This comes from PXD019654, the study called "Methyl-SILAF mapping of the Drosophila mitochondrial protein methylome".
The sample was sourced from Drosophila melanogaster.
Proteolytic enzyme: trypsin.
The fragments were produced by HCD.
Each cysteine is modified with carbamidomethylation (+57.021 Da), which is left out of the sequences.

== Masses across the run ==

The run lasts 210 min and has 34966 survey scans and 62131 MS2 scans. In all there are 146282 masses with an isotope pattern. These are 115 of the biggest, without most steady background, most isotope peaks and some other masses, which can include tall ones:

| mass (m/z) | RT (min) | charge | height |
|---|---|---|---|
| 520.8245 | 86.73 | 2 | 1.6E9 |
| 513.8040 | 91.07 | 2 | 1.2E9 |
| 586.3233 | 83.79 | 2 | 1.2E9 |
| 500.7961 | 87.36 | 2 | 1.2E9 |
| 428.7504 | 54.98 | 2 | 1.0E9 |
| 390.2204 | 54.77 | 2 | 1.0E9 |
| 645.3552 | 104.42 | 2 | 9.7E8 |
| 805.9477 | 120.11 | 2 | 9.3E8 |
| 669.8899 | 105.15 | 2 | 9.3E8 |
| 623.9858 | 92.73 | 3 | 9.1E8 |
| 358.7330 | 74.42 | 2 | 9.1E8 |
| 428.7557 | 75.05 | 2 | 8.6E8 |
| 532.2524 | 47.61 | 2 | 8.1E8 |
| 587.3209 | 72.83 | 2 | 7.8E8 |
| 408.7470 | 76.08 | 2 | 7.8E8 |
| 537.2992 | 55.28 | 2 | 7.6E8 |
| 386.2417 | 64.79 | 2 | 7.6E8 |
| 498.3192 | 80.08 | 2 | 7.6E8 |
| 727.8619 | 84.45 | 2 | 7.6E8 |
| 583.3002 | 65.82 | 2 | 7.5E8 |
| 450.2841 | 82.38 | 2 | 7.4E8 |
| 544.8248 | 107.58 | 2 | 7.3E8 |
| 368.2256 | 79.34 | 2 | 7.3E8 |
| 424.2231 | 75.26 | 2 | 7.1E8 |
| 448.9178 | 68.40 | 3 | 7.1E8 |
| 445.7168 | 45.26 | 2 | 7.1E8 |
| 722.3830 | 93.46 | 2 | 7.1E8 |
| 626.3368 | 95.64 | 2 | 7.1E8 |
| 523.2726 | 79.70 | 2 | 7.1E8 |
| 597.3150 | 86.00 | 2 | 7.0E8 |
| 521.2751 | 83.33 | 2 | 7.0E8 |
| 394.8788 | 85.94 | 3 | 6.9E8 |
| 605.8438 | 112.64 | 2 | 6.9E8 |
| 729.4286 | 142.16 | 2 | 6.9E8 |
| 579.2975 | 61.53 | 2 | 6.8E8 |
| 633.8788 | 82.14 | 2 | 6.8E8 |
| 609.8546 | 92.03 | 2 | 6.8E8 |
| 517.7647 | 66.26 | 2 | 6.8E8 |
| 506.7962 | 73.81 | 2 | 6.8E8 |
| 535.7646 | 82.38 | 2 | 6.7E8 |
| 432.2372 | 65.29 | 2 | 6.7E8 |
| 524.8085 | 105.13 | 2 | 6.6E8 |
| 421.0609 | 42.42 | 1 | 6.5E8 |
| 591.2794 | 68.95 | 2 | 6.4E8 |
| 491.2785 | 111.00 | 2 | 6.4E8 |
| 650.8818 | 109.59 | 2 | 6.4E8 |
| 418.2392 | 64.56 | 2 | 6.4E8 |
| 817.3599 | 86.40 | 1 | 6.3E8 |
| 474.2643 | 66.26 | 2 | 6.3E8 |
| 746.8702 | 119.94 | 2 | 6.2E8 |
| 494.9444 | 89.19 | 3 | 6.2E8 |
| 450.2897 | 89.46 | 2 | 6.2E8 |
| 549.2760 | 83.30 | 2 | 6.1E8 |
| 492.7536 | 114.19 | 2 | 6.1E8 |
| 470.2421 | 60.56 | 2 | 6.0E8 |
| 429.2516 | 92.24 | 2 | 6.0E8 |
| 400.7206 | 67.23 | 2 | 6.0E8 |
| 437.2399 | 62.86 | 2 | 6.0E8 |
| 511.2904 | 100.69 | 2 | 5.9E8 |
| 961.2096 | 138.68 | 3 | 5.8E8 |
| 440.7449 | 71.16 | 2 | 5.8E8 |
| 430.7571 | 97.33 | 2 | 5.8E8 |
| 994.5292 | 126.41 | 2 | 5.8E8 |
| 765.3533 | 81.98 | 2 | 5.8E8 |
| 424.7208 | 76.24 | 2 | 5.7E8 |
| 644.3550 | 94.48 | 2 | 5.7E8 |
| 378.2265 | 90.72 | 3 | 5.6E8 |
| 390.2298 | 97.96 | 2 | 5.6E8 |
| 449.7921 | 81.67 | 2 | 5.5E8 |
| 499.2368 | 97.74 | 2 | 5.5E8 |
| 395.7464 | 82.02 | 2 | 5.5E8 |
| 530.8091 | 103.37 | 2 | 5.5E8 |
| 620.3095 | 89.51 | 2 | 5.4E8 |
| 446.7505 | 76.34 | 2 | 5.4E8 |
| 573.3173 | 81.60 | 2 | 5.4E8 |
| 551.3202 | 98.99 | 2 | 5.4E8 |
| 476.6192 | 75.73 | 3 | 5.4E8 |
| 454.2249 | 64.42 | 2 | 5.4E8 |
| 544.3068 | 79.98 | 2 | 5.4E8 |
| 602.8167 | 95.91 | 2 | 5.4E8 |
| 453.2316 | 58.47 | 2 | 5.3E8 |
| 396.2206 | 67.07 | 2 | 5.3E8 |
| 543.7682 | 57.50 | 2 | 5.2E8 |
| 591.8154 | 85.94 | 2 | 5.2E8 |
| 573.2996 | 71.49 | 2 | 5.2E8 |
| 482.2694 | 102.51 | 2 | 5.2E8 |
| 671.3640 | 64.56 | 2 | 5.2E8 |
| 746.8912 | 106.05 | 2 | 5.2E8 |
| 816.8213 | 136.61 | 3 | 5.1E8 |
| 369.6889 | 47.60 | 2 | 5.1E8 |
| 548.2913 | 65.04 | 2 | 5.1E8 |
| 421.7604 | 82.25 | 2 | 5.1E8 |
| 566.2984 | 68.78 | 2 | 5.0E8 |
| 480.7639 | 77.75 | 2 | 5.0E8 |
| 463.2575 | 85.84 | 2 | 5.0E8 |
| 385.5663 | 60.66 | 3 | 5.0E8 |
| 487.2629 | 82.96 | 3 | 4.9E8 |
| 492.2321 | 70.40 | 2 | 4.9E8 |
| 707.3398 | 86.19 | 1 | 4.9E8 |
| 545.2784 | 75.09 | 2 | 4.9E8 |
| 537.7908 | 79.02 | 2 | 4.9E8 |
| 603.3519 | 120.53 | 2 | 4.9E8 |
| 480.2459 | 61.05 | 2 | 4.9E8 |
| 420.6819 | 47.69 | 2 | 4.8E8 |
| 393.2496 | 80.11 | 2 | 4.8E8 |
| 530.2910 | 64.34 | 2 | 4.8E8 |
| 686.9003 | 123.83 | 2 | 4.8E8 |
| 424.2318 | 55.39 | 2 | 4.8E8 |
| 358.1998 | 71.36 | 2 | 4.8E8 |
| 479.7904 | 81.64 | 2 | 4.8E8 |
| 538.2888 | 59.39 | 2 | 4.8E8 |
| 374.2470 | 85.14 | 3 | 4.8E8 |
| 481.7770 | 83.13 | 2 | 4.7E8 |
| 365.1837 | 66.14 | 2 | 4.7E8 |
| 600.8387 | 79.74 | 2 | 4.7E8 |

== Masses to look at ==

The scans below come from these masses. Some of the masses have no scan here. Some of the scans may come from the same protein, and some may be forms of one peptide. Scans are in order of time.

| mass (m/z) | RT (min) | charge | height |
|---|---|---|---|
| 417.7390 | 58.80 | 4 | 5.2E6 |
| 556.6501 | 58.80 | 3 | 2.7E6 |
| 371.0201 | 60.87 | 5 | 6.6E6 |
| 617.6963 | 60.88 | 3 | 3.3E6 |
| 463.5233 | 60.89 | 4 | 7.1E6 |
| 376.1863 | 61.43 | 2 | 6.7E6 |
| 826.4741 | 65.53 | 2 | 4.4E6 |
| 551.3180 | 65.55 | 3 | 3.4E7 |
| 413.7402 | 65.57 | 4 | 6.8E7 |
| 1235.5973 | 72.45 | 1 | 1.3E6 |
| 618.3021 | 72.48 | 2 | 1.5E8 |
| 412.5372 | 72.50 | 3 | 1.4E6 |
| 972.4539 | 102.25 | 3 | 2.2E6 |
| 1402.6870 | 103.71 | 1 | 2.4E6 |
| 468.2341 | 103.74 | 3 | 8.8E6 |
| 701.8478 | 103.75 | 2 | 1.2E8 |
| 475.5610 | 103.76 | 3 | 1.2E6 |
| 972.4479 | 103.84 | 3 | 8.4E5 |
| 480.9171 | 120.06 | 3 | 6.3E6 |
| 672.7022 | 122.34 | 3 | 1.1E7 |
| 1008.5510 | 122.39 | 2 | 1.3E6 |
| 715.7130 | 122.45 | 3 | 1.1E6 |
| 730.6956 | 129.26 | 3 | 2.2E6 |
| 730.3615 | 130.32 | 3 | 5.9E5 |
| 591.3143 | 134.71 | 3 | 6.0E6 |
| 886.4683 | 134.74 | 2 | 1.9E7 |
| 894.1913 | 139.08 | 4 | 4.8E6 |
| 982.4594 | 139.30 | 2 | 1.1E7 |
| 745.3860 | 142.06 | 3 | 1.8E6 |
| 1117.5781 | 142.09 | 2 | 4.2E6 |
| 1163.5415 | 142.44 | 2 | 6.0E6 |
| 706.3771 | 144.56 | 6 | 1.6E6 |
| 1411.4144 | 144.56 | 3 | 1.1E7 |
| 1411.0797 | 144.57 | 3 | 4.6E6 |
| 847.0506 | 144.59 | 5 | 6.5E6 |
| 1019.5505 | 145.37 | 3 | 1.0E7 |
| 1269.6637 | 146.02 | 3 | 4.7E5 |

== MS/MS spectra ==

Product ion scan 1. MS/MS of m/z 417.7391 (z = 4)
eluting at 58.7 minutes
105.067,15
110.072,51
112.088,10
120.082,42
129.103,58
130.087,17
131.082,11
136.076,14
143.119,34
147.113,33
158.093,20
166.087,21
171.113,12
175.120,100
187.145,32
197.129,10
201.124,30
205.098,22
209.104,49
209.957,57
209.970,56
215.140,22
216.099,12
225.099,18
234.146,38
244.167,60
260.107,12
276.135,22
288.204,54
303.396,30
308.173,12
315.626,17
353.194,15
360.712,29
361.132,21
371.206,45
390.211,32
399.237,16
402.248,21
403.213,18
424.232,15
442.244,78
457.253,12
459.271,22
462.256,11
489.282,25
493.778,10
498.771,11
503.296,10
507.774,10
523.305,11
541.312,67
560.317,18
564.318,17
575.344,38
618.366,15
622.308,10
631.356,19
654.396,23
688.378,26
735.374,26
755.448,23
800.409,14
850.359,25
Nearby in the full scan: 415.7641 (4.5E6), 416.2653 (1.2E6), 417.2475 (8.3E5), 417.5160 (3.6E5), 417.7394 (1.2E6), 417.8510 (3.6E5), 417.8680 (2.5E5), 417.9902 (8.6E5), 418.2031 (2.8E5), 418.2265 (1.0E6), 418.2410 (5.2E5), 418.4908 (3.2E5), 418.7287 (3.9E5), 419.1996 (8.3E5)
Explained peaks: 147.11 is y_1, 234.15 is y_2, 371.21 is y_3, 442.24 is y_4, 541.31 is y_5, 654.40 is y_6, 755.45 is y_7, 403.21 is b_3, 800.41 is b_7, 457.25 is b_8++, 507.77 is b_9++, 564.32 is b_10++, 129.10 is y_1-H2O, 130.09 is y_1-NH3, 353.19 is y_3-H2O, 424.23 is y_4-H2O, 523.31 is y_5-H2O, 498.77 is b_9-H2O++, 308.17 is int. VAH, 110.07 is imm(H), 112.09 is imm(R-NH3)
Candidate: VM[Oxidation]RPGKDITLVAHSK
P(correct): 99%

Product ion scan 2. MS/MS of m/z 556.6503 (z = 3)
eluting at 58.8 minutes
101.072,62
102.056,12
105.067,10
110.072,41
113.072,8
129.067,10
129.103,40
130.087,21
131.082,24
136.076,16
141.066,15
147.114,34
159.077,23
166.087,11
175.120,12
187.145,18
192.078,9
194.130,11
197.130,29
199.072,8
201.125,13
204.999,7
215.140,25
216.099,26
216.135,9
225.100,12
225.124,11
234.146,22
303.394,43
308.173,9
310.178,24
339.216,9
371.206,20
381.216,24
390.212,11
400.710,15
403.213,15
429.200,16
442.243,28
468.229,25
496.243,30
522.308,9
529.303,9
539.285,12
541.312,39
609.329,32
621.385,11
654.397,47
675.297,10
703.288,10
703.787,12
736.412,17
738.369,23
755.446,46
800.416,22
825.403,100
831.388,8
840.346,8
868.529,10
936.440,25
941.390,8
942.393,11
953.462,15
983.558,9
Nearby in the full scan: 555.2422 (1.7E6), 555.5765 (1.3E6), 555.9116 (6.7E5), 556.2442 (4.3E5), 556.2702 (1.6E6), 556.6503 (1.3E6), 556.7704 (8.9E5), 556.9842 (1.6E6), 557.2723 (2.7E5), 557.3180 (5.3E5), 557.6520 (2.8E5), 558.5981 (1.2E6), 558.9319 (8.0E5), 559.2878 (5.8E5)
The same neutral mass as scan 1, in a different charge state and at about the same time. Recurring here: scan 1's b_7, y_1, y_2, y_3, y_4, y_5, y_6 and y_7.
Explained peaks: 147.11 is y_1, 234.15 is y_2, 371.21 is y_3, 442.24 is y_4, 541.31 is y_5, 654.40 is y_6, 755.45 is y_7, 868.53 is y_8, 983.56 is y_9, 403.21 is b_3, 800.42 is b_7, 400.71 is b_7++, 129.10 is y_1-H2O, 130.09 is y_1-NH3, 216.14 is y_2-H2O, 339.22 is b_3-CH4SO, 539.29 is b_5-H2O, 621.39 is b_6-CH4SO, 736.41 is b_7-CH4SO, 308.17 is int. VAH, 110.07 is imm(H)
Candidate: VM[Oxidation]RPGKDITLVAHSK
P(correct): 99%
Further peaks fit a co-eluting peptide: ASQSEIDAYK, charge 2, m/z 556.27; its peaks: 159.08 is b_2, 310.18 is y_2, 381.22 is y_3, 496.24 is y_4, 609.33 is y_5, 738.37 is y_6, 825.40 is y_7, 953.46 is y_8

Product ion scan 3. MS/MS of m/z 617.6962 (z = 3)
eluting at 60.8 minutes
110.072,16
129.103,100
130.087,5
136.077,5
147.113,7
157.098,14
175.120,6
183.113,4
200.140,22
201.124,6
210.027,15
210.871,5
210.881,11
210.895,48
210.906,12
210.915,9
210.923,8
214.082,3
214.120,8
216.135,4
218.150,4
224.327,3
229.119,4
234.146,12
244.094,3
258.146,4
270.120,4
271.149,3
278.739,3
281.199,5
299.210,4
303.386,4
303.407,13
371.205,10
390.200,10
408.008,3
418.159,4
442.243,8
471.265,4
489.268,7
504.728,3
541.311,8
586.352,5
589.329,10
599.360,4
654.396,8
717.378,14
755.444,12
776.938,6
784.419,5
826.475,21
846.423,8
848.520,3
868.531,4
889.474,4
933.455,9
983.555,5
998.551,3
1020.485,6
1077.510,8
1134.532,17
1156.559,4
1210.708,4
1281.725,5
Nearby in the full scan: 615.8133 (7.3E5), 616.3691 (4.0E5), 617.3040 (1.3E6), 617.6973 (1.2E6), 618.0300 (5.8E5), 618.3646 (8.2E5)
Compared with scan 2, the neutral mass is about 183.14 Da heavier. Recurring here: that scan's y_1, y_2, y_3, y_4, y_5, y_6 and y_7. Moved by the same mass: scan 2's b_3 to 586.35 (b_5 here), b_7 to 983.56 (b_9 here).
Explained peaks: 147.11 is y_1, 234.15 is y_2, 371.21 is y_3, 442.24 is y_4, 541.31 is y_5, 654.40 is y_6, 755.44 is y_7, 776.94 is y_14++, 826.48 is y_15++, 200.14 is b_2, 299.21 is b_3, 586.35 is b_5, 983.56 is b_9, 129.10 is y_1-H2O, 130.09 is y_1-NH3, 216.14 is y_2-H2O, 183.11 is b_2-NH3, 281.20 is b_3-H2O, 110.07 is imm(H)
Candidate: AKVMRPGKDITLVAHSK
P(correct): 99%

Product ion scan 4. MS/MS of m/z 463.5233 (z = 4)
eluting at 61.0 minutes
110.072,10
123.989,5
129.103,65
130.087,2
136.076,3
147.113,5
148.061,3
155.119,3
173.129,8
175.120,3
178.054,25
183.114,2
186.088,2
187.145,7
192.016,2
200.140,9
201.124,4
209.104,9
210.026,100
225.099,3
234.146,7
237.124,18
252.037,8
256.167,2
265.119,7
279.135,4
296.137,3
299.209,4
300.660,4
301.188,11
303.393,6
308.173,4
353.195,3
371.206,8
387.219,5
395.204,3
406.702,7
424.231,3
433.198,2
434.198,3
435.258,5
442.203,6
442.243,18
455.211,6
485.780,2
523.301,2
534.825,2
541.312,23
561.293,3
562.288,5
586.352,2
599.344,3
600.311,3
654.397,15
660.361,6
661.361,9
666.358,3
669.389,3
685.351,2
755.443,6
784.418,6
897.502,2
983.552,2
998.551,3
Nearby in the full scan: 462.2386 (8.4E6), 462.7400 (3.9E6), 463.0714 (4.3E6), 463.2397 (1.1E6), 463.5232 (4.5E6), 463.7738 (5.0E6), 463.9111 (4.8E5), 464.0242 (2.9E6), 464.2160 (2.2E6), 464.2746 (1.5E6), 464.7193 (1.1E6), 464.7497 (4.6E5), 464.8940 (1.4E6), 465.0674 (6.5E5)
Same neutral mass as scan 3, at another charge and at about the same time. Recurring here: that scan's b_9, y_1, y_2, y_3, y_4, y_5, y_6 and y_7.
Explained peaks: 147.11 is y_1, 234.15 is y_2, 371.21 is y_3, 442.24 is y_4, 541.31 is y_5, 654.40 is y_6, 755.44 is y_7, 200.14 is b_2, 299.21 is b_3, 586.35 is b_5, 983.55 is b_9, 599.34 is b_11++, 129.10 is y_1-H2O, 130.09 is y_1-NH3, 353.20 is y_3-H2O, 424.23 is y_4-H2O, 523.30 is y_5-H2O, 183.11 is b_2-NH3, 296.14 is int. AHS, 308.17 is int. VAH, 387.22 is int. VMR, 395.20 is int. VAHS, 110.07 is imm(H)
Candidate: AKVMRPGKDITLVAHSK
P(correct): 99%

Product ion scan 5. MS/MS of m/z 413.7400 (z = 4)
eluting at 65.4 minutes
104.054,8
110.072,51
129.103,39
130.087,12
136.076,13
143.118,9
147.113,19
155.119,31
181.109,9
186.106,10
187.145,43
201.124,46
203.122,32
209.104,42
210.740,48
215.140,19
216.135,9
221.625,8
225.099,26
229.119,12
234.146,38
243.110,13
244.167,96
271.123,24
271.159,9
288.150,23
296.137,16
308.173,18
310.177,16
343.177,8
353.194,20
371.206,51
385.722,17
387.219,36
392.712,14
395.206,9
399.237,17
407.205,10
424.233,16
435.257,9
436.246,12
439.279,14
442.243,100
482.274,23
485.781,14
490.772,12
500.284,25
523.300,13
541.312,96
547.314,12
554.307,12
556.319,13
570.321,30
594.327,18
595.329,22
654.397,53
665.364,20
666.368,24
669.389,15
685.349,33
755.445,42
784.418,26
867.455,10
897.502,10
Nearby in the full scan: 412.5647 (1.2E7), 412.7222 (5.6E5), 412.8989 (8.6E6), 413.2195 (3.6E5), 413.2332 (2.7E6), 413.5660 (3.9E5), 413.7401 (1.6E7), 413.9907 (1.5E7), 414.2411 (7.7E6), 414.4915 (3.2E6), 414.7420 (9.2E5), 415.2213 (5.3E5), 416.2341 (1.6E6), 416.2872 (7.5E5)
Relative to scan 1, this peptide measures about 16.00 Da lighter. The peaks in common include scan 1's y_1, y_2, y_3, y_4, y_5, y_6 and y_7. Moved by the same mass, divided by the ion's charge: scan 1's b_3 to 387.22, b_7 to 784.42, b_10++ to 556.32.
Explained peaks: 147.11 is y_1, 234.15 is y_2, 371.21 is y_3, 186.11 is y_3++, 442.24 is y_4, 221.63 is y_4++, 541.31 is y_5, 271.16 is y_5++, 181.11 is y_5+++, 654.40 is y_6, 755.45 is y_7, 387.22 is b_3, 669.39 is b_6, 784.42 is b_7, 392.71 is b_7++, 897.50 is b_8, 556.32 is b_10++, 129.10 is y_1-H2O, 130.09 is y_1-NH3, 216.14 is y_2-H2O, 353.19 is y_3-H2O, 424.23 is y_4-H2O, 523.30 is y_5-H2O, 490.77 is b_9-H2O++, 547.31 is b_10-H2O++, 203.12 is a_2, 187.15 is int. IT-CO, 201.12 is int. DI-CO, 209.10 is int. AH, 215.14 is int. IT, 225.10 is int. HS, 229.12 is int. DI, 288.15 is int. MR, 296.14 is int. AHS, 308.17 is int. VAH, 395.21 is int. VAHS, 439.28 is int. RPGK, 104.05 is imm(M), 110.07 is imm(H)
Candidate: VMRPGKDITLVAHSK
P(correct): 99%
Further peaks fit a co-eluting peptide: RLETAAGNLYK, charge 3, m/z 412.56; its peaks: 310.18 is y_2, 399.24 is b_3, 500.28 is b_4, 594.33 is y_5, 665.36 is y_6

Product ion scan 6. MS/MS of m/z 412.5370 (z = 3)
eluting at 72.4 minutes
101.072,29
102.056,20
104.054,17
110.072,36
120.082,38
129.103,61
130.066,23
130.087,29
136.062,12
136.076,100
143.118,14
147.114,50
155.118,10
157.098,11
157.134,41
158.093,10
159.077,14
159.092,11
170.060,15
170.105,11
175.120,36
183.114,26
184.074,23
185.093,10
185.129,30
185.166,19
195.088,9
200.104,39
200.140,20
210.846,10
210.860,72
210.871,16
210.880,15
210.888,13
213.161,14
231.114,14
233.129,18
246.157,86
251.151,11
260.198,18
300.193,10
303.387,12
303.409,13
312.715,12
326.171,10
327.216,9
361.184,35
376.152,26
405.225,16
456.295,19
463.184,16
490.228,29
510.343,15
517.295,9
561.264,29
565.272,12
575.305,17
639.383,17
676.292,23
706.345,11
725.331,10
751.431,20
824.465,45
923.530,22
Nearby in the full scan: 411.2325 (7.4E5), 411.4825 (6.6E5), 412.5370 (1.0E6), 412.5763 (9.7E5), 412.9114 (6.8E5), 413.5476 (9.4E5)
Explained peaks: 175.12 is y_1, 246.16 is y_2, 361.18 is y_3, 490.23 is y_4, 561.26 is y_5, 676.29 is y_6, 213.16 is b_2, 300.19 is b_3, 158.09 is y_1-NH3, 185.17 is a_2, 376.15 is int. PYD, 463.18 is int. SPYD, 102.06 is imm(E), 136.08 is imm(Y)
Candidate: VLSPYDAEDAR
P(correct): 99%
Further peaks fit a co-eluting peptide: LAQVGQEHLLK, charge 3, m/z 412.58; its peaks: 147.11 is y_1, 185.13 is b_2, 260.20 is y_2, 510.34 is y_4, 639.38 is y_5, 824.47 is y_7, 923.53 is y_8

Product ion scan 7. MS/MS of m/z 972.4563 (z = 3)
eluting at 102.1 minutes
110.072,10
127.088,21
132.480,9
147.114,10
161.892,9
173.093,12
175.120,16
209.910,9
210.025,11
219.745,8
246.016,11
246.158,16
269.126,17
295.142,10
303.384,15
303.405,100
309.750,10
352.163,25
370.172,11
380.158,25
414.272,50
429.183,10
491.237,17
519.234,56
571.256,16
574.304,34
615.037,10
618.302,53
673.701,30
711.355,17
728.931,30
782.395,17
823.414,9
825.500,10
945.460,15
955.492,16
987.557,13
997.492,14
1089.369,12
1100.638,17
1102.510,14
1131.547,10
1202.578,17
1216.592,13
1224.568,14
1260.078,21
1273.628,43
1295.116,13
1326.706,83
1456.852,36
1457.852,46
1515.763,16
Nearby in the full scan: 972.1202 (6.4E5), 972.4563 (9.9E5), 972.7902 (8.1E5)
Explained peaks: 147.11 is y_1, 414.27 is y_4, 574.30 is y_5, 782.40 is y_7, 945.46 is y_8, 1131.55 is y_9, 1202.58 is y_10, 1273.63 is y_11, 269.13 is b_3, 711.36 is b_9, 380.16 is b_5-NH3, 127.09 is a_2, 110.07 is imm(H)
Candidate: GPNGAASGVAAQHSQCFAAWYAHCPGLK as its M+2 isotope
P(correct): 80%

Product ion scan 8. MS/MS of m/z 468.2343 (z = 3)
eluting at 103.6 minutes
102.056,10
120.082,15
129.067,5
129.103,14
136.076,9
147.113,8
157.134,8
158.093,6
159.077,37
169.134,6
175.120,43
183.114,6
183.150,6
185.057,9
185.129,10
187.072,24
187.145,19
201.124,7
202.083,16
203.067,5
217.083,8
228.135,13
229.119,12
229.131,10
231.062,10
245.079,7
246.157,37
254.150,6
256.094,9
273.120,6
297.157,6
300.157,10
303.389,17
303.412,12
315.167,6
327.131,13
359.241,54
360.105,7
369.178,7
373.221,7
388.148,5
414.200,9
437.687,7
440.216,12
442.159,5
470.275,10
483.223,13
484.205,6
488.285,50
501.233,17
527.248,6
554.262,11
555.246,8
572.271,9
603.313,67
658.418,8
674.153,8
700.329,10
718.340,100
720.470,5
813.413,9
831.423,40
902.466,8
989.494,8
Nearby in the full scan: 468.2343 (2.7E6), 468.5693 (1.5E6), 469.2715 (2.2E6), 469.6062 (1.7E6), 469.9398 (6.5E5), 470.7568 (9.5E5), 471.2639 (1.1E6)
Explained peaks: 175.12 is y_1, 246.16 is y_2, 359.24 is y_3, 488.29 is y_4, 603.31 is y_5, 718.34 is y_6, 831.42 is y_7, 902.47 is y_8, 989.49 is y_9, 187.07 is b_2, 300.16 is b_3, 414.20 is b_4, 501.23 is b_5, 572.27 is b_6, 158.09 is y_1-NH3, 229.13 is y_2-NH3, 470.28 is y_4-H2O, 700.33 is y_6-H2O, 813.41 is y_7-H2O, 483.22 is b_5-H2O, 484.21 is b_5-NH3, 554.26 is b_6-H2O, 555.25 is b_6-NH3, 159.08 is a_2, 157.13 is int. AL-CO, 185.13 is int. AL, 201.12 is int. LD-CO, 202.08 is int. NS, 203.07 is int. DD-CO, 217.08 is int. DE-CO, 228.14 is int. LN, 229.12 is int. LD, 231.06 is int. DD, 245.08 is int. DE, 273.12 is int. NSA, 297.16 is int. LNS-H2O, 315.17 is int. LNS, 360.11 is int. DDE, 102.06 is imm(E)
Candidate: DALNSALDDELAR
P(correct): 99%

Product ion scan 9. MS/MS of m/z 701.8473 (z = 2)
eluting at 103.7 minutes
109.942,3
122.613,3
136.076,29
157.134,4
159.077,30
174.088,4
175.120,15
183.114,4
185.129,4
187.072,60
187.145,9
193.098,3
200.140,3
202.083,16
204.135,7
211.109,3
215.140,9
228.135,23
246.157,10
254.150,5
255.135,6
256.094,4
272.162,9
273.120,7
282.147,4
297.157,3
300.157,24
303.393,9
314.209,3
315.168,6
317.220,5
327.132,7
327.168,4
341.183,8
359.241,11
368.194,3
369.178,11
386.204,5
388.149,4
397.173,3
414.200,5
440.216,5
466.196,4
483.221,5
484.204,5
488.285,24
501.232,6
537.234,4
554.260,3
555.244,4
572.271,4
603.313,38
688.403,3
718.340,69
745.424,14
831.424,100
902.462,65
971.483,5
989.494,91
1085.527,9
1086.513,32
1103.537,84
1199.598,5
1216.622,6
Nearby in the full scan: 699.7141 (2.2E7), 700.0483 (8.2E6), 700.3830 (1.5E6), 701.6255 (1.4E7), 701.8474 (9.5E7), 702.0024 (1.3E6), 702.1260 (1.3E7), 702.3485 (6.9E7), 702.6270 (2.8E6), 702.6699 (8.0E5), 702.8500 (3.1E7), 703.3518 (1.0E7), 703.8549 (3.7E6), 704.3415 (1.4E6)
The same neutral mass as scan 8, in a different charge state and at about the same time. Shared peaks include scan 8's y_2, y_3, y_4, y_5, y_6, y_7, y_8 and y_9.
Explained peaks: 175.12 is y_1, 246.16 is y_2, 359.24 is y_3, 488.29 is y_4, 603.31 is y_5, 718.34 is y_6, 831.42 is y_7, 902.46 is y_8, 989.49 is y_9, 1103.54 is y_10, 1216.62 is y_11, 187.07 is b_2, 300.16 is b_3, 414.20 is b_4, 501.23 is b_5, 572.27 is b_6, 971.48 is y_9-H2O, 1085.53 is y_10-H2O, 1086.51 is y_10-NH3, 1199.60 is y_11-NH3, 282.15 is b_3-H2O, 397.17 is b_4-NH3, 483.22 is b_5-H2O, 484.20 is b_5-NH3, 554.26 is b_6-H2O, 555.24 is b_6-NH3, 159.08 is a_2, 272.16 is a_3, 386.20 is a_4, 157.13 is int. AL-CO, 174.09 is int. NS-CO, 185.13 is int. AL, 200.14 is int. LN-CO, 202.08 is int. NS, 228.14 is int. LN, 273.12 is int. NSA, 297.16 is int. LNS-H2O, 315.17 is int. LNS
Candidate: DALNSALDDELAR
P(correct): 99%

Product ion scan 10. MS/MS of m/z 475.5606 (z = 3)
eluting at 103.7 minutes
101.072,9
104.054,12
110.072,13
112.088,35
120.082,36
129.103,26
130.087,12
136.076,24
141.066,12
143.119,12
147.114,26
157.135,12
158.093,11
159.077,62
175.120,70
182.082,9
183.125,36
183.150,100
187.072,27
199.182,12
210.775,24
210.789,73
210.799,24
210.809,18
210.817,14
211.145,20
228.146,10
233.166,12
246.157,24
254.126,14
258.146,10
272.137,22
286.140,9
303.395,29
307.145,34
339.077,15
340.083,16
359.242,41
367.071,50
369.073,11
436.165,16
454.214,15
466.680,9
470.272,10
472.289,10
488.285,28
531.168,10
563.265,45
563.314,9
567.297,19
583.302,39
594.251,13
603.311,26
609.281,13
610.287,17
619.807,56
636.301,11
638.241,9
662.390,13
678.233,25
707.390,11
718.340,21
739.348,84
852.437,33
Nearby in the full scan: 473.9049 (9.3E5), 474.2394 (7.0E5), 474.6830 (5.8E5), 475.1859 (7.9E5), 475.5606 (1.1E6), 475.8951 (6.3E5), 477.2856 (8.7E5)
Explained peaks: -
Candidate: no reliable match

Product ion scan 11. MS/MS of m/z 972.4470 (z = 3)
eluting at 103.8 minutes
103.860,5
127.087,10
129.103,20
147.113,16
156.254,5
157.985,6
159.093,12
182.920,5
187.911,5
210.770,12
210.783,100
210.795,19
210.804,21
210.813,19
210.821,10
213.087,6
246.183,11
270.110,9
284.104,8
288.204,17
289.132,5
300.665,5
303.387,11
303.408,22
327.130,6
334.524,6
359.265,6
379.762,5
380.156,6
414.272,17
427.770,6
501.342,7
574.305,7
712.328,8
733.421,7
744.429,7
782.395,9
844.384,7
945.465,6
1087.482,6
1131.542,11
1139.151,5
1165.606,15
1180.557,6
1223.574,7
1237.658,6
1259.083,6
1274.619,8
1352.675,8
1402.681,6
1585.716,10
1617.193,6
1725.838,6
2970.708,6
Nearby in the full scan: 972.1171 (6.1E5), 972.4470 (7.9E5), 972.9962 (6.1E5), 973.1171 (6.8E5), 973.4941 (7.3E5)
Explained peaks: 147.11 is y_1, 414.27 is y_4, 574.31 is y_5, 782.40 is y_7, 945.47 is y_8, 1131.54 is y_9, 1223.57 is y_22++, 1259.08 is y_23++, 270.11 is b_3, 327.13 is b_4, 712.33 is b_9, 129.10 is y_1-H2O, 380.16 is b_5-H2O, 127.09 is a_2, 159.09 is imm(W)
Candidate: GPN[Deamidated]GAASGVAAQHSQCFAAWYAHCPGLK as its M+1 isotope
P(correct): 90%

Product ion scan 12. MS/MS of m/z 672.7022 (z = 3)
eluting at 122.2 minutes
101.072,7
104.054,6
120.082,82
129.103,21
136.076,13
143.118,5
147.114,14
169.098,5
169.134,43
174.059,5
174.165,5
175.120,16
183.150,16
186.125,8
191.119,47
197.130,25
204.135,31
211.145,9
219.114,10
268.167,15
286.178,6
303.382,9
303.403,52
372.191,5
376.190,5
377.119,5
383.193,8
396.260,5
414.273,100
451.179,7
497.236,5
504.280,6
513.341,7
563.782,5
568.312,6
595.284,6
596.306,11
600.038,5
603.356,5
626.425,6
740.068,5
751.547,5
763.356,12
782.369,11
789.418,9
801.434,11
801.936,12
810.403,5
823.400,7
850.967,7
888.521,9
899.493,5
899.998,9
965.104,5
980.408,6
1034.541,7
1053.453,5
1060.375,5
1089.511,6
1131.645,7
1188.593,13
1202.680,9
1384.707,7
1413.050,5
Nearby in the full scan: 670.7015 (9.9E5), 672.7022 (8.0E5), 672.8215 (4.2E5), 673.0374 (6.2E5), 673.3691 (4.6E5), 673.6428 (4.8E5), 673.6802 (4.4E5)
Explained peaks: 147.11 is y_1, 204.14 is y_2, 414.27 is y_4, 513.34 is y_5, 626.43 is y_6, 888.52 is y_8, 1131.65 is y_10, 1202.68 is y_11, 801.43 is y_15++, 850.97 is y_16++, 899.49 is y_17++, 219.11 is b_2, 129.10 is y_1-H2O, 186.13 is y_2-H2O, 396.26 is y_4-H2O, 191.12 is a_2, 169.13 is int. PV-CO, 183.15 is int. PI-CO, 197.13 is int. PV, 211.15 is int. PI, 268.17 is int. PVA, 376.19 is int. DFL, 383.19 is int. PVAD, 497.24 is int. PVADN, 504.28 is int. KDFL, 596.31 is int. PVADNV, 120.08 is imm(F), 801.94 is y_15++ isotope, 900.00 is y_17++ isotope
Candidate: AFPVADNVADKDFLVPIGK
P(correct): 99%

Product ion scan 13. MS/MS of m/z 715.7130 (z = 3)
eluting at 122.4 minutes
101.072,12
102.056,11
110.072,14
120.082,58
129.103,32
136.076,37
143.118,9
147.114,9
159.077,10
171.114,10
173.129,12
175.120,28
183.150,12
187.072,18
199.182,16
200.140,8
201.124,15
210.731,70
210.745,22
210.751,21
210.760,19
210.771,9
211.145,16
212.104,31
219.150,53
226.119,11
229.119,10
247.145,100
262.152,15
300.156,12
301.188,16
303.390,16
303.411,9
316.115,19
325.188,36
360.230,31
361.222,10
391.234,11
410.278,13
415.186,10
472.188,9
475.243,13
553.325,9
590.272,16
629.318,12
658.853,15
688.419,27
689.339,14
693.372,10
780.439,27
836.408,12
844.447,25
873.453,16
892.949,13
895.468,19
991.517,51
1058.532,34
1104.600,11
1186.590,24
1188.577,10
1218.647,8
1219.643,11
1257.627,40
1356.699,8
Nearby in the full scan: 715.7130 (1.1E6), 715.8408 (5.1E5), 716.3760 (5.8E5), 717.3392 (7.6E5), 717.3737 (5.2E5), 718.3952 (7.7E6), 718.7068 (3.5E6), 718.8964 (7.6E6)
Explained peaks: 175.12 is y_1, 262.15 is y_2, 361.22 is y_3, 780.44 is y_7, 895.47 is y_8, 1058.53 is y_9, 1186.59 is y_10, 1257.63 is y_11, 629.32 is y_11++, 1356.70 is y_12, 836.41 is y_15++, 892.95 is y_16++, 247.15 is b_2, 360.23 is b_3, 219.15 is a_2, 300.16 is int. LGE, 316.12 is int. GEE, 391.23 is int. YKV, 415.19 is int. GEEV, 101.07 is imm(Q), 102.06 is imm(E), 120.08 is imm(F), 136.08 is imm(Y)
Candidate: VFILGEEVAQYDGAYKVSR as its M+1 isotope
P(correct): 99%

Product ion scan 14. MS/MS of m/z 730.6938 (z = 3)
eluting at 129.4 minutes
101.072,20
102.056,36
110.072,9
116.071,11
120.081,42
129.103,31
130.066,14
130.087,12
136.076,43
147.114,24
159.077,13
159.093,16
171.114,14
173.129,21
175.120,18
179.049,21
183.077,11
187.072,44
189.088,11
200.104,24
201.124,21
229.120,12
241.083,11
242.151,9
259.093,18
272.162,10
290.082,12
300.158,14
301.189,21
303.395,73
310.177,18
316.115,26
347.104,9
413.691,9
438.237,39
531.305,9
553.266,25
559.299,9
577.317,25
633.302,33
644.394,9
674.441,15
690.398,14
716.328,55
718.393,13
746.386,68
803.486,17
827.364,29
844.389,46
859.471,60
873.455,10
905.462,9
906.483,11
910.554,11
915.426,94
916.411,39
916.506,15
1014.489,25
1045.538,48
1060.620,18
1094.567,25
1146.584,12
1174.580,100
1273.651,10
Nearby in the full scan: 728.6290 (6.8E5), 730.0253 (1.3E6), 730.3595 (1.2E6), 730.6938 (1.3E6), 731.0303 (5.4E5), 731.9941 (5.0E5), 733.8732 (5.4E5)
Explained peaks: 147.11 is y_1, 310.18 is y_2, 438.24 is y_4, 553.27 is y_5, 716.33 is y_6, 844.39 is y_7, 915.43 is y_8, 1014.49 is y_9, 633.30 is b_5, 746.39 is b_6, 859.47 is b_7, 1045.54 is b_9, 1174.58 is b_10, 1273.65 is b_11, 129.10 is y_1-H2O, 130.09 is y_1-NH3, 827.36 is y_7-NH3, 413.69 is y_7-H2O++, 718.39 is a_6, 1146.58 is a_10, 159.08 is int. GE-CO, 171.11 is int. LG, 187.07 is int. GE, 200.10 is int. AQ, 201.12 is int. EV-CO, 229.12 is int. EV, 241.08 is int. EE-H2O, 259.09 is int. EE, 300.16 is int. LGE, 316.12 is int. GEE, 101.07 is imm(Q), 102.06 is imm(E), 120.08 is imm(F), 136.08 is imm(Y)
Candidate: DDRVFILGEEVAQYDGAYK as its M+2 isotope
P(correct): 99%

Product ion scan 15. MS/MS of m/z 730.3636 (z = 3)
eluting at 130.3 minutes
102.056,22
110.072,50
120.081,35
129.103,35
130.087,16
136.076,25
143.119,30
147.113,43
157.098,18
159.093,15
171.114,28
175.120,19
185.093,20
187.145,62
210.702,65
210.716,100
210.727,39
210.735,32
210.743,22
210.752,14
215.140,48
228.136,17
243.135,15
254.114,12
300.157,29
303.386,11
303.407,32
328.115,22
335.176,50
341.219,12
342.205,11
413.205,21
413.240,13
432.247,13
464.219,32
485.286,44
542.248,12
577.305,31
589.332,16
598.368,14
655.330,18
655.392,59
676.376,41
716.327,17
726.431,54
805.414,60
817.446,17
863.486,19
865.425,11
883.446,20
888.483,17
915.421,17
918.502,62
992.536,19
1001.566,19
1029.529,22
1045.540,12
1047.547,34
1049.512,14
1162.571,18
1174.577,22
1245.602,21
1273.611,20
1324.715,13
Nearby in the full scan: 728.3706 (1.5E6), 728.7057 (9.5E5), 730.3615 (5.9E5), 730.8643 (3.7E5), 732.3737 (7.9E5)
Explained peaks: 147.11 is y_1, 716.33 is y_6, 915.42 is y_8, 1045.54 is b_9, 1174.58 is b_10, 129.10 is y_1-H2O, 130.09 is y_1-NH3, 102.06 is imm(E), 120.08 is imm(F), 136.08 is imm(Y)
Candidate: DDRVFILGEEVAQYDGAYK as its M+1 isotope
P(correct): 65%

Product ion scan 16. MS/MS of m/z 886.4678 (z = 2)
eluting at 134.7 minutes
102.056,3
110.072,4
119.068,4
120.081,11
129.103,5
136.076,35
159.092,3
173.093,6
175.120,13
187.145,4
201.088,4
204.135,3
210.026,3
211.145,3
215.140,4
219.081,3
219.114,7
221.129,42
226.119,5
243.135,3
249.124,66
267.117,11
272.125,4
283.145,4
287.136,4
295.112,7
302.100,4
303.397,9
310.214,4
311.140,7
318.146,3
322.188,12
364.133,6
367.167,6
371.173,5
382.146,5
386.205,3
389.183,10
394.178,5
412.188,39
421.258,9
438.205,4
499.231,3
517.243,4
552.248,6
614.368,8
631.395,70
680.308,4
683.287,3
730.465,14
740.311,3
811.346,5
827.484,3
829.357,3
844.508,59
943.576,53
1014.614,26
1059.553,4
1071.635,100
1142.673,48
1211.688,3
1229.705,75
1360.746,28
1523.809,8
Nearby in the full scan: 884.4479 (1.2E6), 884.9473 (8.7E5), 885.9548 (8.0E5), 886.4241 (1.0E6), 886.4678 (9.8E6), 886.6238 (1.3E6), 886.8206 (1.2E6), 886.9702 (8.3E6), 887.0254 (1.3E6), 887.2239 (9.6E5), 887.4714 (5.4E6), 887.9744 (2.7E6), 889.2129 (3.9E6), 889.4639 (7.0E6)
Explained peaks: 175.12 is y_1, 322.19 is y_2, 421.26 is y_3, 631.40 is y_5, 730.47 is y_6, 844.51 is y_7, 943.58 is y_8, 1014.61 is y_9, 1071.64 is y_10, 1142.67 is y_11, 1229.71 is y_12, 1360.75 is y_13, 1523.81 is y_14, 249.12 is b_2, 412.19 is b_3, 829.36 is b_8, 614.37 is y_5-NH3, 827.48 is y_7-NH3, 1211.69 is y_12-H2O, 394.18 is b_3-H2O, 683.29 is b_6-H2O, 740.31 is b_7-H2O, 811.35 is b_8-H2O, 221.13 is a_2, 211.15 is int. PI, 219.08 is int. MS, 267.12 is int. YM-CO, 283.15 is int. FY-CO, 287.14 is int. SAGA, 295.11 is int. YM, 310.21 is int. VPI, 311.14 is int. FY, 364.13 is int. YMS-H2O, 382.15 is int. YMS, 120.08 is imm(F), 136.08 is imm(Y)
Candidate: TFYMSAGAVNVPIVFR
P(correct): 99%

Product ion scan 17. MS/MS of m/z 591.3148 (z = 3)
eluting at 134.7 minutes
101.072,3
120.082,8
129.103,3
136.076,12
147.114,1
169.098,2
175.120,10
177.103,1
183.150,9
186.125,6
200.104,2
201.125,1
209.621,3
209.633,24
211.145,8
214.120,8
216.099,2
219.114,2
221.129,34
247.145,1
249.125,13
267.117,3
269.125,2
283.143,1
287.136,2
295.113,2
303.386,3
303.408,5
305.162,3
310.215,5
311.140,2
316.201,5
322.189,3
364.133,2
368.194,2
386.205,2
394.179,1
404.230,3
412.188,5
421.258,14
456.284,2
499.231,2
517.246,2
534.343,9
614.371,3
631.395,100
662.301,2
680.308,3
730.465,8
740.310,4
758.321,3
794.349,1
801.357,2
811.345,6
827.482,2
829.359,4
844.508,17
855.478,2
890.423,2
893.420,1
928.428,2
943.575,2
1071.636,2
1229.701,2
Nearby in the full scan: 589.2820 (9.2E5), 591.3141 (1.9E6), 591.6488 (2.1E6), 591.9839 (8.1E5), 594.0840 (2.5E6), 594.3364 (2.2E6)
The same neutral mass as scan 16, at another charge and at about the same time. The peaks in common include that scan's y_2, y_3, y_5, y_6, y_7, y_8, y_10 and y_12.
Explained peaks: 175.12 is y_1, 322.19 is y_2, 421.26 is y_3, 534.34 is y_4, 631.40 is y_5, 316.20 is y_5++, 730.47 is y_6, 844.51 is y_7, 943.58 is y_8, 1071.64 is y_10, 1229.70 is y_12, 249.13 is b_2, 412.19 is b_3, 758.32 is b_7, 829.36 is b_8, 928.43 is b_9, 305.16 is y_2-NH3, 404.23 is y_3-NH3, 614.37 is y_5-NH3, 827.48 is y_7-NH3, 394.18 is b_3-H2O, 740.31 is b_7-H2O, 811.35 is b_8-H2O, 221.13 is a_2, 183.15 is int. PI-CO, 186.13 is int. VN-CO, 200.10 is int. AGA, 211.15 is int. PI, 214.12 is int. VN, 216.10 is int. SAG, 247.15 is int. VF, 267.12 is int. YM-CO, 283.14 is int. FY-CO, 287.14 is int. SAGA, 295.11 is int. YM, 310.22 is int. VPI, 311.14 is int. FY, 120.08 is imm(F), 136.08 is imm(Y)
Candidate: TFYMSAGAVNVPIVFR
P(correct): 99%

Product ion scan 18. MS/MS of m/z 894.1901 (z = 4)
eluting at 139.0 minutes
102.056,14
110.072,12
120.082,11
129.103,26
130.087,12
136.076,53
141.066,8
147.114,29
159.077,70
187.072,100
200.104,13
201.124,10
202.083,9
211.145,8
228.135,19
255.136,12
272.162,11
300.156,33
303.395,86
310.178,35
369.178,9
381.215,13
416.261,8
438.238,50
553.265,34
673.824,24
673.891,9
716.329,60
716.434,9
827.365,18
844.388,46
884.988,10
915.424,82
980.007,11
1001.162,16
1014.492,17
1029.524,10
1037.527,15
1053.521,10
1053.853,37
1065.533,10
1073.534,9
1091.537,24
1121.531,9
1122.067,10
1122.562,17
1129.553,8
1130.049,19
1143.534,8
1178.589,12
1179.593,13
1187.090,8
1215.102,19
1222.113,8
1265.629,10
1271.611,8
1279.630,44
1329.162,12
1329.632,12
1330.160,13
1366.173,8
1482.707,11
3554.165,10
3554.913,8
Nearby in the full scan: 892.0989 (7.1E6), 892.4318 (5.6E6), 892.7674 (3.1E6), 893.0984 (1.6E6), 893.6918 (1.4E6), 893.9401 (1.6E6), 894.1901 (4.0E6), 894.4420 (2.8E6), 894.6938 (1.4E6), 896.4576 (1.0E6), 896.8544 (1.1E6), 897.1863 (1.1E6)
Explained peaks: 147.11 is y_1, 310.18 is y_2, 381.22 is y_3, 438.24 is y_4, 553.27 is y_5, 716.33 is y_6, 844.39 is y_7, 915.42 is y_8, 1014.49 is y_9, 1143.53 is y_10, 1053.52 is y_28+++, 1091.54 is y_29+++, 187.07 is b_2, 300.16 is b_3, 1065.53 is b_19++, 1122.07 is b_20++, 1215.10 is b_22++, 1279.63 is b_23++, 1329.16 is b_24++, 129.10 is y_1-H2O, 130.09 is y_1-NH3, 827.37 is y_7-NH3, 159.08 is a_2, 272.16 is a_3, 200.10 is int. AQ, 202.08 is int. NS, 228.14 is int. LN, 102.06 is imm(E), 120.08 is imm(F), 136.08 is imm(Y), 1053.85 is y_28+++ isotope, 1122.56 is b_20++ isotope
Candidate: DALNSALDDELARDDRVFILGEEVAQYDGAYK as its M+2 isotope
P(correct): 90%

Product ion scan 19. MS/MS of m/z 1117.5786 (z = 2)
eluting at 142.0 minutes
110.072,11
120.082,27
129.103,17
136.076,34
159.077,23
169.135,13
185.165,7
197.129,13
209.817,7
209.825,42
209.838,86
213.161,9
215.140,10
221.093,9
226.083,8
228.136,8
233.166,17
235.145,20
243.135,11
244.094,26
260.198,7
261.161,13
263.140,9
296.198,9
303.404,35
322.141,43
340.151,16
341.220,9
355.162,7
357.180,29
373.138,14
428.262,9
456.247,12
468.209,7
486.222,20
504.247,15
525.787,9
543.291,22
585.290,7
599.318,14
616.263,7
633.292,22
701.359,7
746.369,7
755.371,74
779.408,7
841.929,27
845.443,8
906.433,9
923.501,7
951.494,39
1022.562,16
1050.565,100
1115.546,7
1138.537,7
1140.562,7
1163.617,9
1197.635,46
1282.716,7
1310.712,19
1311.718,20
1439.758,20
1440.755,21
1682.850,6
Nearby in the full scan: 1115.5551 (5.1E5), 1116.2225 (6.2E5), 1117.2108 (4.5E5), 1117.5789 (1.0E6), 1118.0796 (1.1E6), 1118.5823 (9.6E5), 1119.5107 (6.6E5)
Explained peaks: 340.15 is y_3, 159.08 is b_2, 428.26 is b_4, 543.29 is b_5, 755.37 is b_7, 951.49 is b_9, 1050.57 is b_10, 525.79 is b_10++, 1197.64 is b_11, 599.32 is b_11++, 1310.71 is b_12, 1439.76 is b_13, 1682.85 is b_15, 841.93 is b_15++, 322.14 is y_3-H2O, 906.43 is y_8-H2O, 923.50 is a_9, 1022.56 is a_10, 1282.72 is a_12, 169.14 is int. PV-CO, 185.17 is int. LV-CO, 197.13 is int. PV, 213.16 is int. LV, 215.14 is int. LE-CO, 221.09 is int. YG, 226.08 is int. EN-H2O, 233.17 is int. FL-CO, 235.15 is int. VY-CO, 243.14 is int. LE, 244.09 is int. EN, 261.16 is int. FL, 263.14 is int. VY, 296.20 is int. PVV, 357.18 is int. LEN, 373.14 is int. ENE, 456.25 is int. NELV, 486.22 is int. LENE, 504.25 is int. FLEN, 120.08 is imm(F), 136.08 is imm(Y), 1311.72 is b_12 isotope, 1440.76 is b_13 isotope
Candidate: SAIRDPDPVVFLENELVYGT
P(correct): 99%

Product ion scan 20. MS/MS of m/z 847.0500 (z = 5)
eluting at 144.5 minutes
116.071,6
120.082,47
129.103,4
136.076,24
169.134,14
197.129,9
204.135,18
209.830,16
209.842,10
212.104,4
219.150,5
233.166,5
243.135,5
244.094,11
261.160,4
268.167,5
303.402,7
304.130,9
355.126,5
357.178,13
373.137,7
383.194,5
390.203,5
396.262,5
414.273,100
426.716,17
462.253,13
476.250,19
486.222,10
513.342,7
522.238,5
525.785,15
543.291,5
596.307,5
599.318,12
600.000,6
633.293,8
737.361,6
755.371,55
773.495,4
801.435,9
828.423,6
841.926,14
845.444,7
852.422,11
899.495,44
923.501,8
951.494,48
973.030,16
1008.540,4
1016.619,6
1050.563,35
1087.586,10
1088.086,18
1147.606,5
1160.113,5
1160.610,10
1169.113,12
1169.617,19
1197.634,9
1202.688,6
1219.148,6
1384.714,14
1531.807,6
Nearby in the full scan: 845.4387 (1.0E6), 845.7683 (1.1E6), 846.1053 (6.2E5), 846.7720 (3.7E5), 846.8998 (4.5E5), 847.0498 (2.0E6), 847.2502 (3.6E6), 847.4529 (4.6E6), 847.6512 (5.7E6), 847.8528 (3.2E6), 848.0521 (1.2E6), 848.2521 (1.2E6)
Relative to scan 19, this peptide measures about 1997.07 Da heavier. Shared peaks include scan 19's b_5, b_7, b_9, b_10, b_10++, b_11, b_11++ and b_15++.
Explained peaks: 204.14 is y_2, 414.27 is y_4, 513.34 is y_5, 773.50 is y_7, 1016.62 is y_9, 1202.69 is y_11, 801.44 is y_15++, 899.50 is y_17++, 600.00 is y_17+++, 973.03 is y_18++, 1008.54 is y_19++, 1087.59 is y_21++, 1169.11 is y_22++, 543.29 is b_5, 755.37 is b_7, 852.42 is b_8, 426.72 is b_8++, 951.49 is b_9, 476.25 is b_9++, 1050.56 is b_10, 525.79 is b_10++, 1197.63 is b_11, 599.32 is b_11++, 841.93 is b_15++, 129.10 is y_1-H2O, 396.26 is y_4-H2O, 1160.11 is y_22-H2O++, 1160.61 is y_22-NH3++, 737.36 is b_7-H2O, 923.50 is a_9, 169.13 is int. PV-CO, 197.13 is int. PV, 233.17 is int. FL-CO, 243.14 is int. LE, 244.09 is int. EN, 261.16 is int. FL, 268.17 is int. PVA, 355.13 is int. ENE-H2O, 357.18 is int. LEN, 373.14 is int. ENE, 383.19 is int. PVAD, 390.20 is int. FLE, 486.22 is int. LENE, 596.31 is int. PVADNV, 120.08 is imm(F), 136.08 is imm(Y), 1088.09 is y_21++ isotope, 1169.62 is y_22++ isotope
Candidate: SAIRDPDPVVFLENELVYGTAFPVADNVADKDFLVPIGK
P(correct): 99%

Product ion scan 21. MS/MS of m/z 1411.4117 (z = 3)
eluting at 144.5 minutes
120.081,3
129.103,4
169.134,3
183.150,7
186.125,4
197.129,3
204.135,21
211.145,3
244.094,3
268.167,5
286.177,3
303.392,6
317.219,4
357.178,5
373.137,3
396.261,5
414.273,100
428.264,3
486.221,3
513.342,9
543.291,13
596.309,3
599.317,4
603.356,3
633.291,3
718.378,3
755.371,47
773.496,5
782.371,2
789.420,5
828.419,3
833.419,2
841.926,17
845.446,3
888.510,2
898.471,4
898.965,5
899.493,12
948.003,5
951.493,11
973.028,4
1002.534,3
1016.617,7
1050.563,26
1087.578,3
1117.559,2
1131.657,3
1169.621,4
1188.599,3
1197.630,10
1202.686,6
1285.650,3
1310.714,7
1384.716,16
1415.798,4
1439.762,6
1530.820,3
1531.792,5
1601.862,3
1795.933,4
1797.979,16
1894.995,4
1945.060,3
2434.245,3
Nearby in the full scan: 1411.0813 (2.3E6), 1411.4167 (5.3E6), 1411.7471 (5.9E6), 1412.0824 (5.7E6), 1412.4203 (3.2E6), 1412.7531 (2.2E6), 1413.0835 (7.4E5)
Explained peaks: 204.14 is y_2, 317.22 is y_3, 414.27 is y_4, 513.34 is y_5, 773.50 is y_7, 1016.62 is y_9, 1131.66 is y_10, 1202.69 is y_11, 1415.80 is y_13, 1530.82 is y_14, 1601.86 is y_15, 1797.98 is y_17, 899.49 is y_17++, 1945.06 is y_18, 973.03 is y_18++, 1087.58 is y_21++, 428.26 is b_4, 543.29 is b_5, 755.37 is b_7, 951.49 is b_9, 1050.56 is b_10, 1197.63 is b_11, 599.32 is b_11++, 1310.71 is b_12, 1439.76 is b_13, 841.93 is b_15++, 1795.93 is b_16, 898.47 is b_16++, 1895.00 is b_17, 948.00 is b_17++, 2434.25 is b_22, 129.10 is y_1-H2O, 186.13 is y_2-H2O, 396.26 is y_4-H2O, 833.42 is b_15-NH3++, 169.13 is int. PV-CO, 183.15 is int. PI-CO, 197.13 is int. PV, 211.15 is int. PI, 244.09 is int. EN, 268.17 is int. PVA, 357.18 is int. LEN, 373.14 is int. ENE, 486.22 is int. LENE, 596.31 is int. PVADNV, 120.08 is imm(F), 898.97 is b_16++ isotope
Candidate: SAIRDPDPVVFLENELVYGTAFPVADNVADKDFLVPIGK as its M+1 isotope
P(correct): 99%

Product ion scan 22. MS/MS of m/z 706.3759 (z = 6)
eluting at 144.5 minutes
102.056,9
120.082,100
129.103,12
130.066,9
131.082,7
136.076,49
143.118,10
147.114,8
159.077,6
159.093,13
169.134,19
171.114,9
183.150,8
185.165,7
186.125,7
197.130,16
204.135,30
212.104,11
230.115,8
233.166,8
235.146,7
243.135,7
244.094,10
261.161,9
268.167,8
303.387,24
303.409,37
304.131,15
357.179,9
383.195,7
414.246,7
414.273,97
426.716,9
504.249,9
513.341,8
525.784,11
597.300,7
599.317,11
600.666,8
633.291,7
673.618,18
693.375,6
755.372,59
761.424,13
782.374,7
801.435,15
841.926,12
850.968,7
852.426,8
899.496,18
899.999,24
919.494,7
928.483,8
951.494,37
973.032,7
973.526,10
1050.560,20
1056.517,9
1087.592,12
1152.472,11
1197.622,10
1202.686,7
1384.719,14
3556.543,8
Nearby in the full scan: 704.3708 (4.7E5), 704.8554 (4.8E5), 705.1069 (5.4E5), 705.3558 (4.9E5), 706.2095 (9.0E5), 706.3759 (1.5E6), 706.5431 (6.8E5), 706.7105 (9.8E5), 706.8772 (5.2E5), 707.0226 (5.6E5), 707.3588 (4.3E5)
Explained peaks: 147.11 is y_1, 204.14 is y_2, 414.27 is y_4, 513.34 is y_5, 1202.69 is y_11, 801.44 is y_15++, 850.97 is y_16++, 899.50 is y_17++, 973.03 is y_18++, 1087.59 is y_21++, 159.08 is b_2, 755.37 is b_7, 852.43 is b_8, 426.72 is b_8++, 951.49 is b_9, 1050.56 is b_10, 525.78 is b_10++, 1197.62 is b_11, 599.32 is b_11++, 841.93 is b_15++, 129.10 is y_1-H2O, 186.13 is y_2-H2O, 131.08 is a_2, 143.12 is int. VA-CO, 169.13 is int. PV-CO, 171.11 is int. VA, 197.13 is int. PV, 212.10 is int. GTA-H2O, 230.12 is int. GTA, 233.17 is int. FL-CO, 243.14 is int. LE, 244.09 is int. EN, 261.16 is int. FL, 268.17 is int. PVA, 357.18 is int. LEN, 383.20 is int. PVAD, 504.25 is int. FLEN, 102.06 is imm(E), 120.08 is imm(F), 136.08 is imm(Y), 900.00 is y_17++ isotope, 973.53 is y_18++ isotope
Candidate: SAIRDPDPVVFLENELVYGTAFPVADNVADKDFLVPIGK as its M+2 isotope
P(correct): 90%

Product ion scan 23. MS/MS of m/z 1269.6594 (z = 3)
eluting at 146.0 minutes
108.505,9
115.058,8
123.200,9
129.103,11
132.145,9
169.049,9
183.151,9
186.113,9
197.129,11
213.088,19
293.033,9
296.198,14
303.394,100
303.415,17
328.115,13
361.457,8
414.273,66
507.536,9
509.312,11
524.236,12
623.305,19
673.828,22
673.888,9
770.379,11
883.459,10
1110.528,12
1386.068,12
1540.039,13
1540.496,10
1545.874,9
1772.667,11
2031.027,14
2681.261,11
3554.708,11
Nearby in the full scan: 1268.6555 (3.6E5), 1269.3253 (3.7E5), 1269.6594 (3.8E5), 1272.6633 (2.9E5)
Explained peaks: 414.27 is y_4, 213.09 is b_2, 328.12 is b_3, 524.24 is b_5, 623.31 is b_6, 770.38 is b_7, 883.46 is b_8, 129.10 is y_1-H2O, 296.20 is int. PVV
Candidate: DPDPVVFLENELVYGTAFPVADNVADKDFLVPIGK as its M+3 isotope
P(correct): 40%
Could also be: DPDPVVFLENELVYGTAFPVADN[Deamidated]VADKDFLVPIGK as its M+2 isotope - 10%; DPDPVVFLEN[Deamidated]ELVYGTAFPVADNVADKDFLVPIGK as its M+2 isotope - 10%
Either deamidation, or the instrument picked a heavier isotope.

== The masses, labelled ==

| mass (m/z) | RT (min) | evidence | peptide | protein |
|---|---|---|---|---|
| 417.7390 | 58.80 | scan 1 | VM[Oxidation]RPGKDITLVAHSK | Pdhb |
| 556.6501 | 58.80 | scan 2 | VM[Oxidation]RPGKDITLVAHSK | Pdhb |
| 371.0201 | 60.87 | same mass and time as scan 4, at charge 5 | AKVMRPGKDITLVAHSK | Pdhb |
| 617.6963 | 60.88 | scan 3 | AKVMRPGKDITLVAHSK | Pdhb |
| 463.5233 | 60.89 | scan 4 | AKVMRPGKDITLVAHSK | Pdhb |
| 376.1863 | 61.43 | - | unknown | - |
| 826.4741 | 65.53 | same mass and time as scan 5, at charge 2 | VMRPGKDITLVAHSK | Pdhb |
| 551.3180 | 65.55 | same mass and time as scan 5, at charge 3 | VMRPGKDITLVAHSK | Pdhb |
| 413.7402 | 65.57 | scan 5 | VMRPGKDITLVAHSK | Pdhb |
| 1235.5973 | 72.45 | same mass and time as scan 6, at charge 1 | VLSPYDAEDAR | Pdhb |
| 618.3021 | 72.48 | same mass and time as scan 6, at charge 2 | VLSPYDAEDAR | Pdhb |
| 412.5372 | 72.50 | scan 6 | VLSPYDAEDAR | Pdhb |
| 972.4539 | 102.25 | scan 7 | GPNGAASGVAAQHSQCFAAWYAHCPGLK as its M+2 isotope (uncertain) | Pdhb, if the peptide is right |
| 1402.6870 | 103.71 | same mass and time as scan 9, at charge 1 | DALNSALDDELAR | Pdhb |
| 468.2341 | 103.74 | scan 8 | DALNSALDDELAR | Pdhb |
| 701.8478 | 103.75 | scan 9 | DALNSALDDELAR | Pdhb |
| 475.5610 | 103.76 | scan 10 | unknown | - |
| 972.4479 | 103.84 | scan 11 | GPN[Deamidated]GAASGVAAQHSQCFAAWYAHCPGLK as its M+1 isotope | Pdhb |
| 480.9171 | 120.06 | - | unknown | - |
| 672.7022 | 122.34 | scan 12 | AFPVADNVADKDFLVPIGK | Pdhb |
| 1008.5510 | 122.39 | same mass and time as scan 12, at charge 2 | AFPVADNVADKDFLVPIGK | Pdhb |
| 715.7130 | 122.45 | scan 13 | VFILGEEVAQYDGAYKVSR as its M+1 isotope | Pdhb |
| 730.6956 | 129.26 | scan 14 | DDRVFILGEEVAQYDGAYK as its M+2 isotope | Pdhb |
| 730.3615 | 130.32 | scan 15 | DDRVFILGEEVAQYDGAYK as its M+1 isotope (uncertain) | Pdhb, if the peptide is right |
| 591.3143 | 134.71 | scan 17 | TFYMSAGAVNVPIVFR | Pdhb |
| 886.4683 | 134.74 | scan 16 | TFYMSAGAVNVPIVFR | Pdhb |
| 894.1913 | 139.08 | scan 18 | DALNSALDDELARDDRVFILGEEVAQYDGAYK as its M+2 isotope | Pdhb |
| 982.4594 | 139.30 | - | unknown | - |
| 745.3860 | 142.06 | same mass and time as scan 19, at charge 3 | SAIRDPDPVVFLENELVYGT | Pdhb |
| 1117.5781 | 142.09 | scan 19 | SAIRDPDPVVFLENELVYGT | Pdhb |
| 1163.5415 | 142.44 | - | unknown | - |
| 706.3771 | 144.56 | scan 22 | SAIRDPDPVVFLENELVYGTAFPVADNVADKDFLVPIGK as its M+2 isotope | Pdhb |
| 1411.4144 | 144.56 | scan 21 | SAIRDPDPVVFLENELVYGTAFPVADNVADKDFLVPIGK as its M+1 isotope | Pdhb |
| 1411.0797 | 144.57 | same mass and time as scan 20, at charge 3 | SAIRDPDPVVFLENELVYGTAFPVADNVADKDFLVPIGK | Pdhb |
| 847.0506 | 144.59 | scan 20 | SAIRDPDPVVFLENELVYGTAFPVADNVADKDFLVPIGK | Pdhb |
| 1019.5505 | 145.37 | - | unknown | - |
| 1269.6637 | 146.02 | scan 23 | DPDPVVFLENELVYGTAFPVADNVADKDFLVPIGK as its M+3 isotope (only a guess) | Pdhb, if the peptide is right |

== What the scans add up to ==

- Scans 1, 2, 3, 4, 5, 6, 8, 9, 11, 12, 13, 14, 16, 17, 18, 19, 20, 21 and 22: 12 peptides of Pyruvate dehydrogenase E1 component subunit beta, mitochondrial (Pdhb, Q7K5K3). These scans cover residues 33-67, 126-180 and 185-240 of its 365 residues. Scans 7, 15 and 23 may belong here too.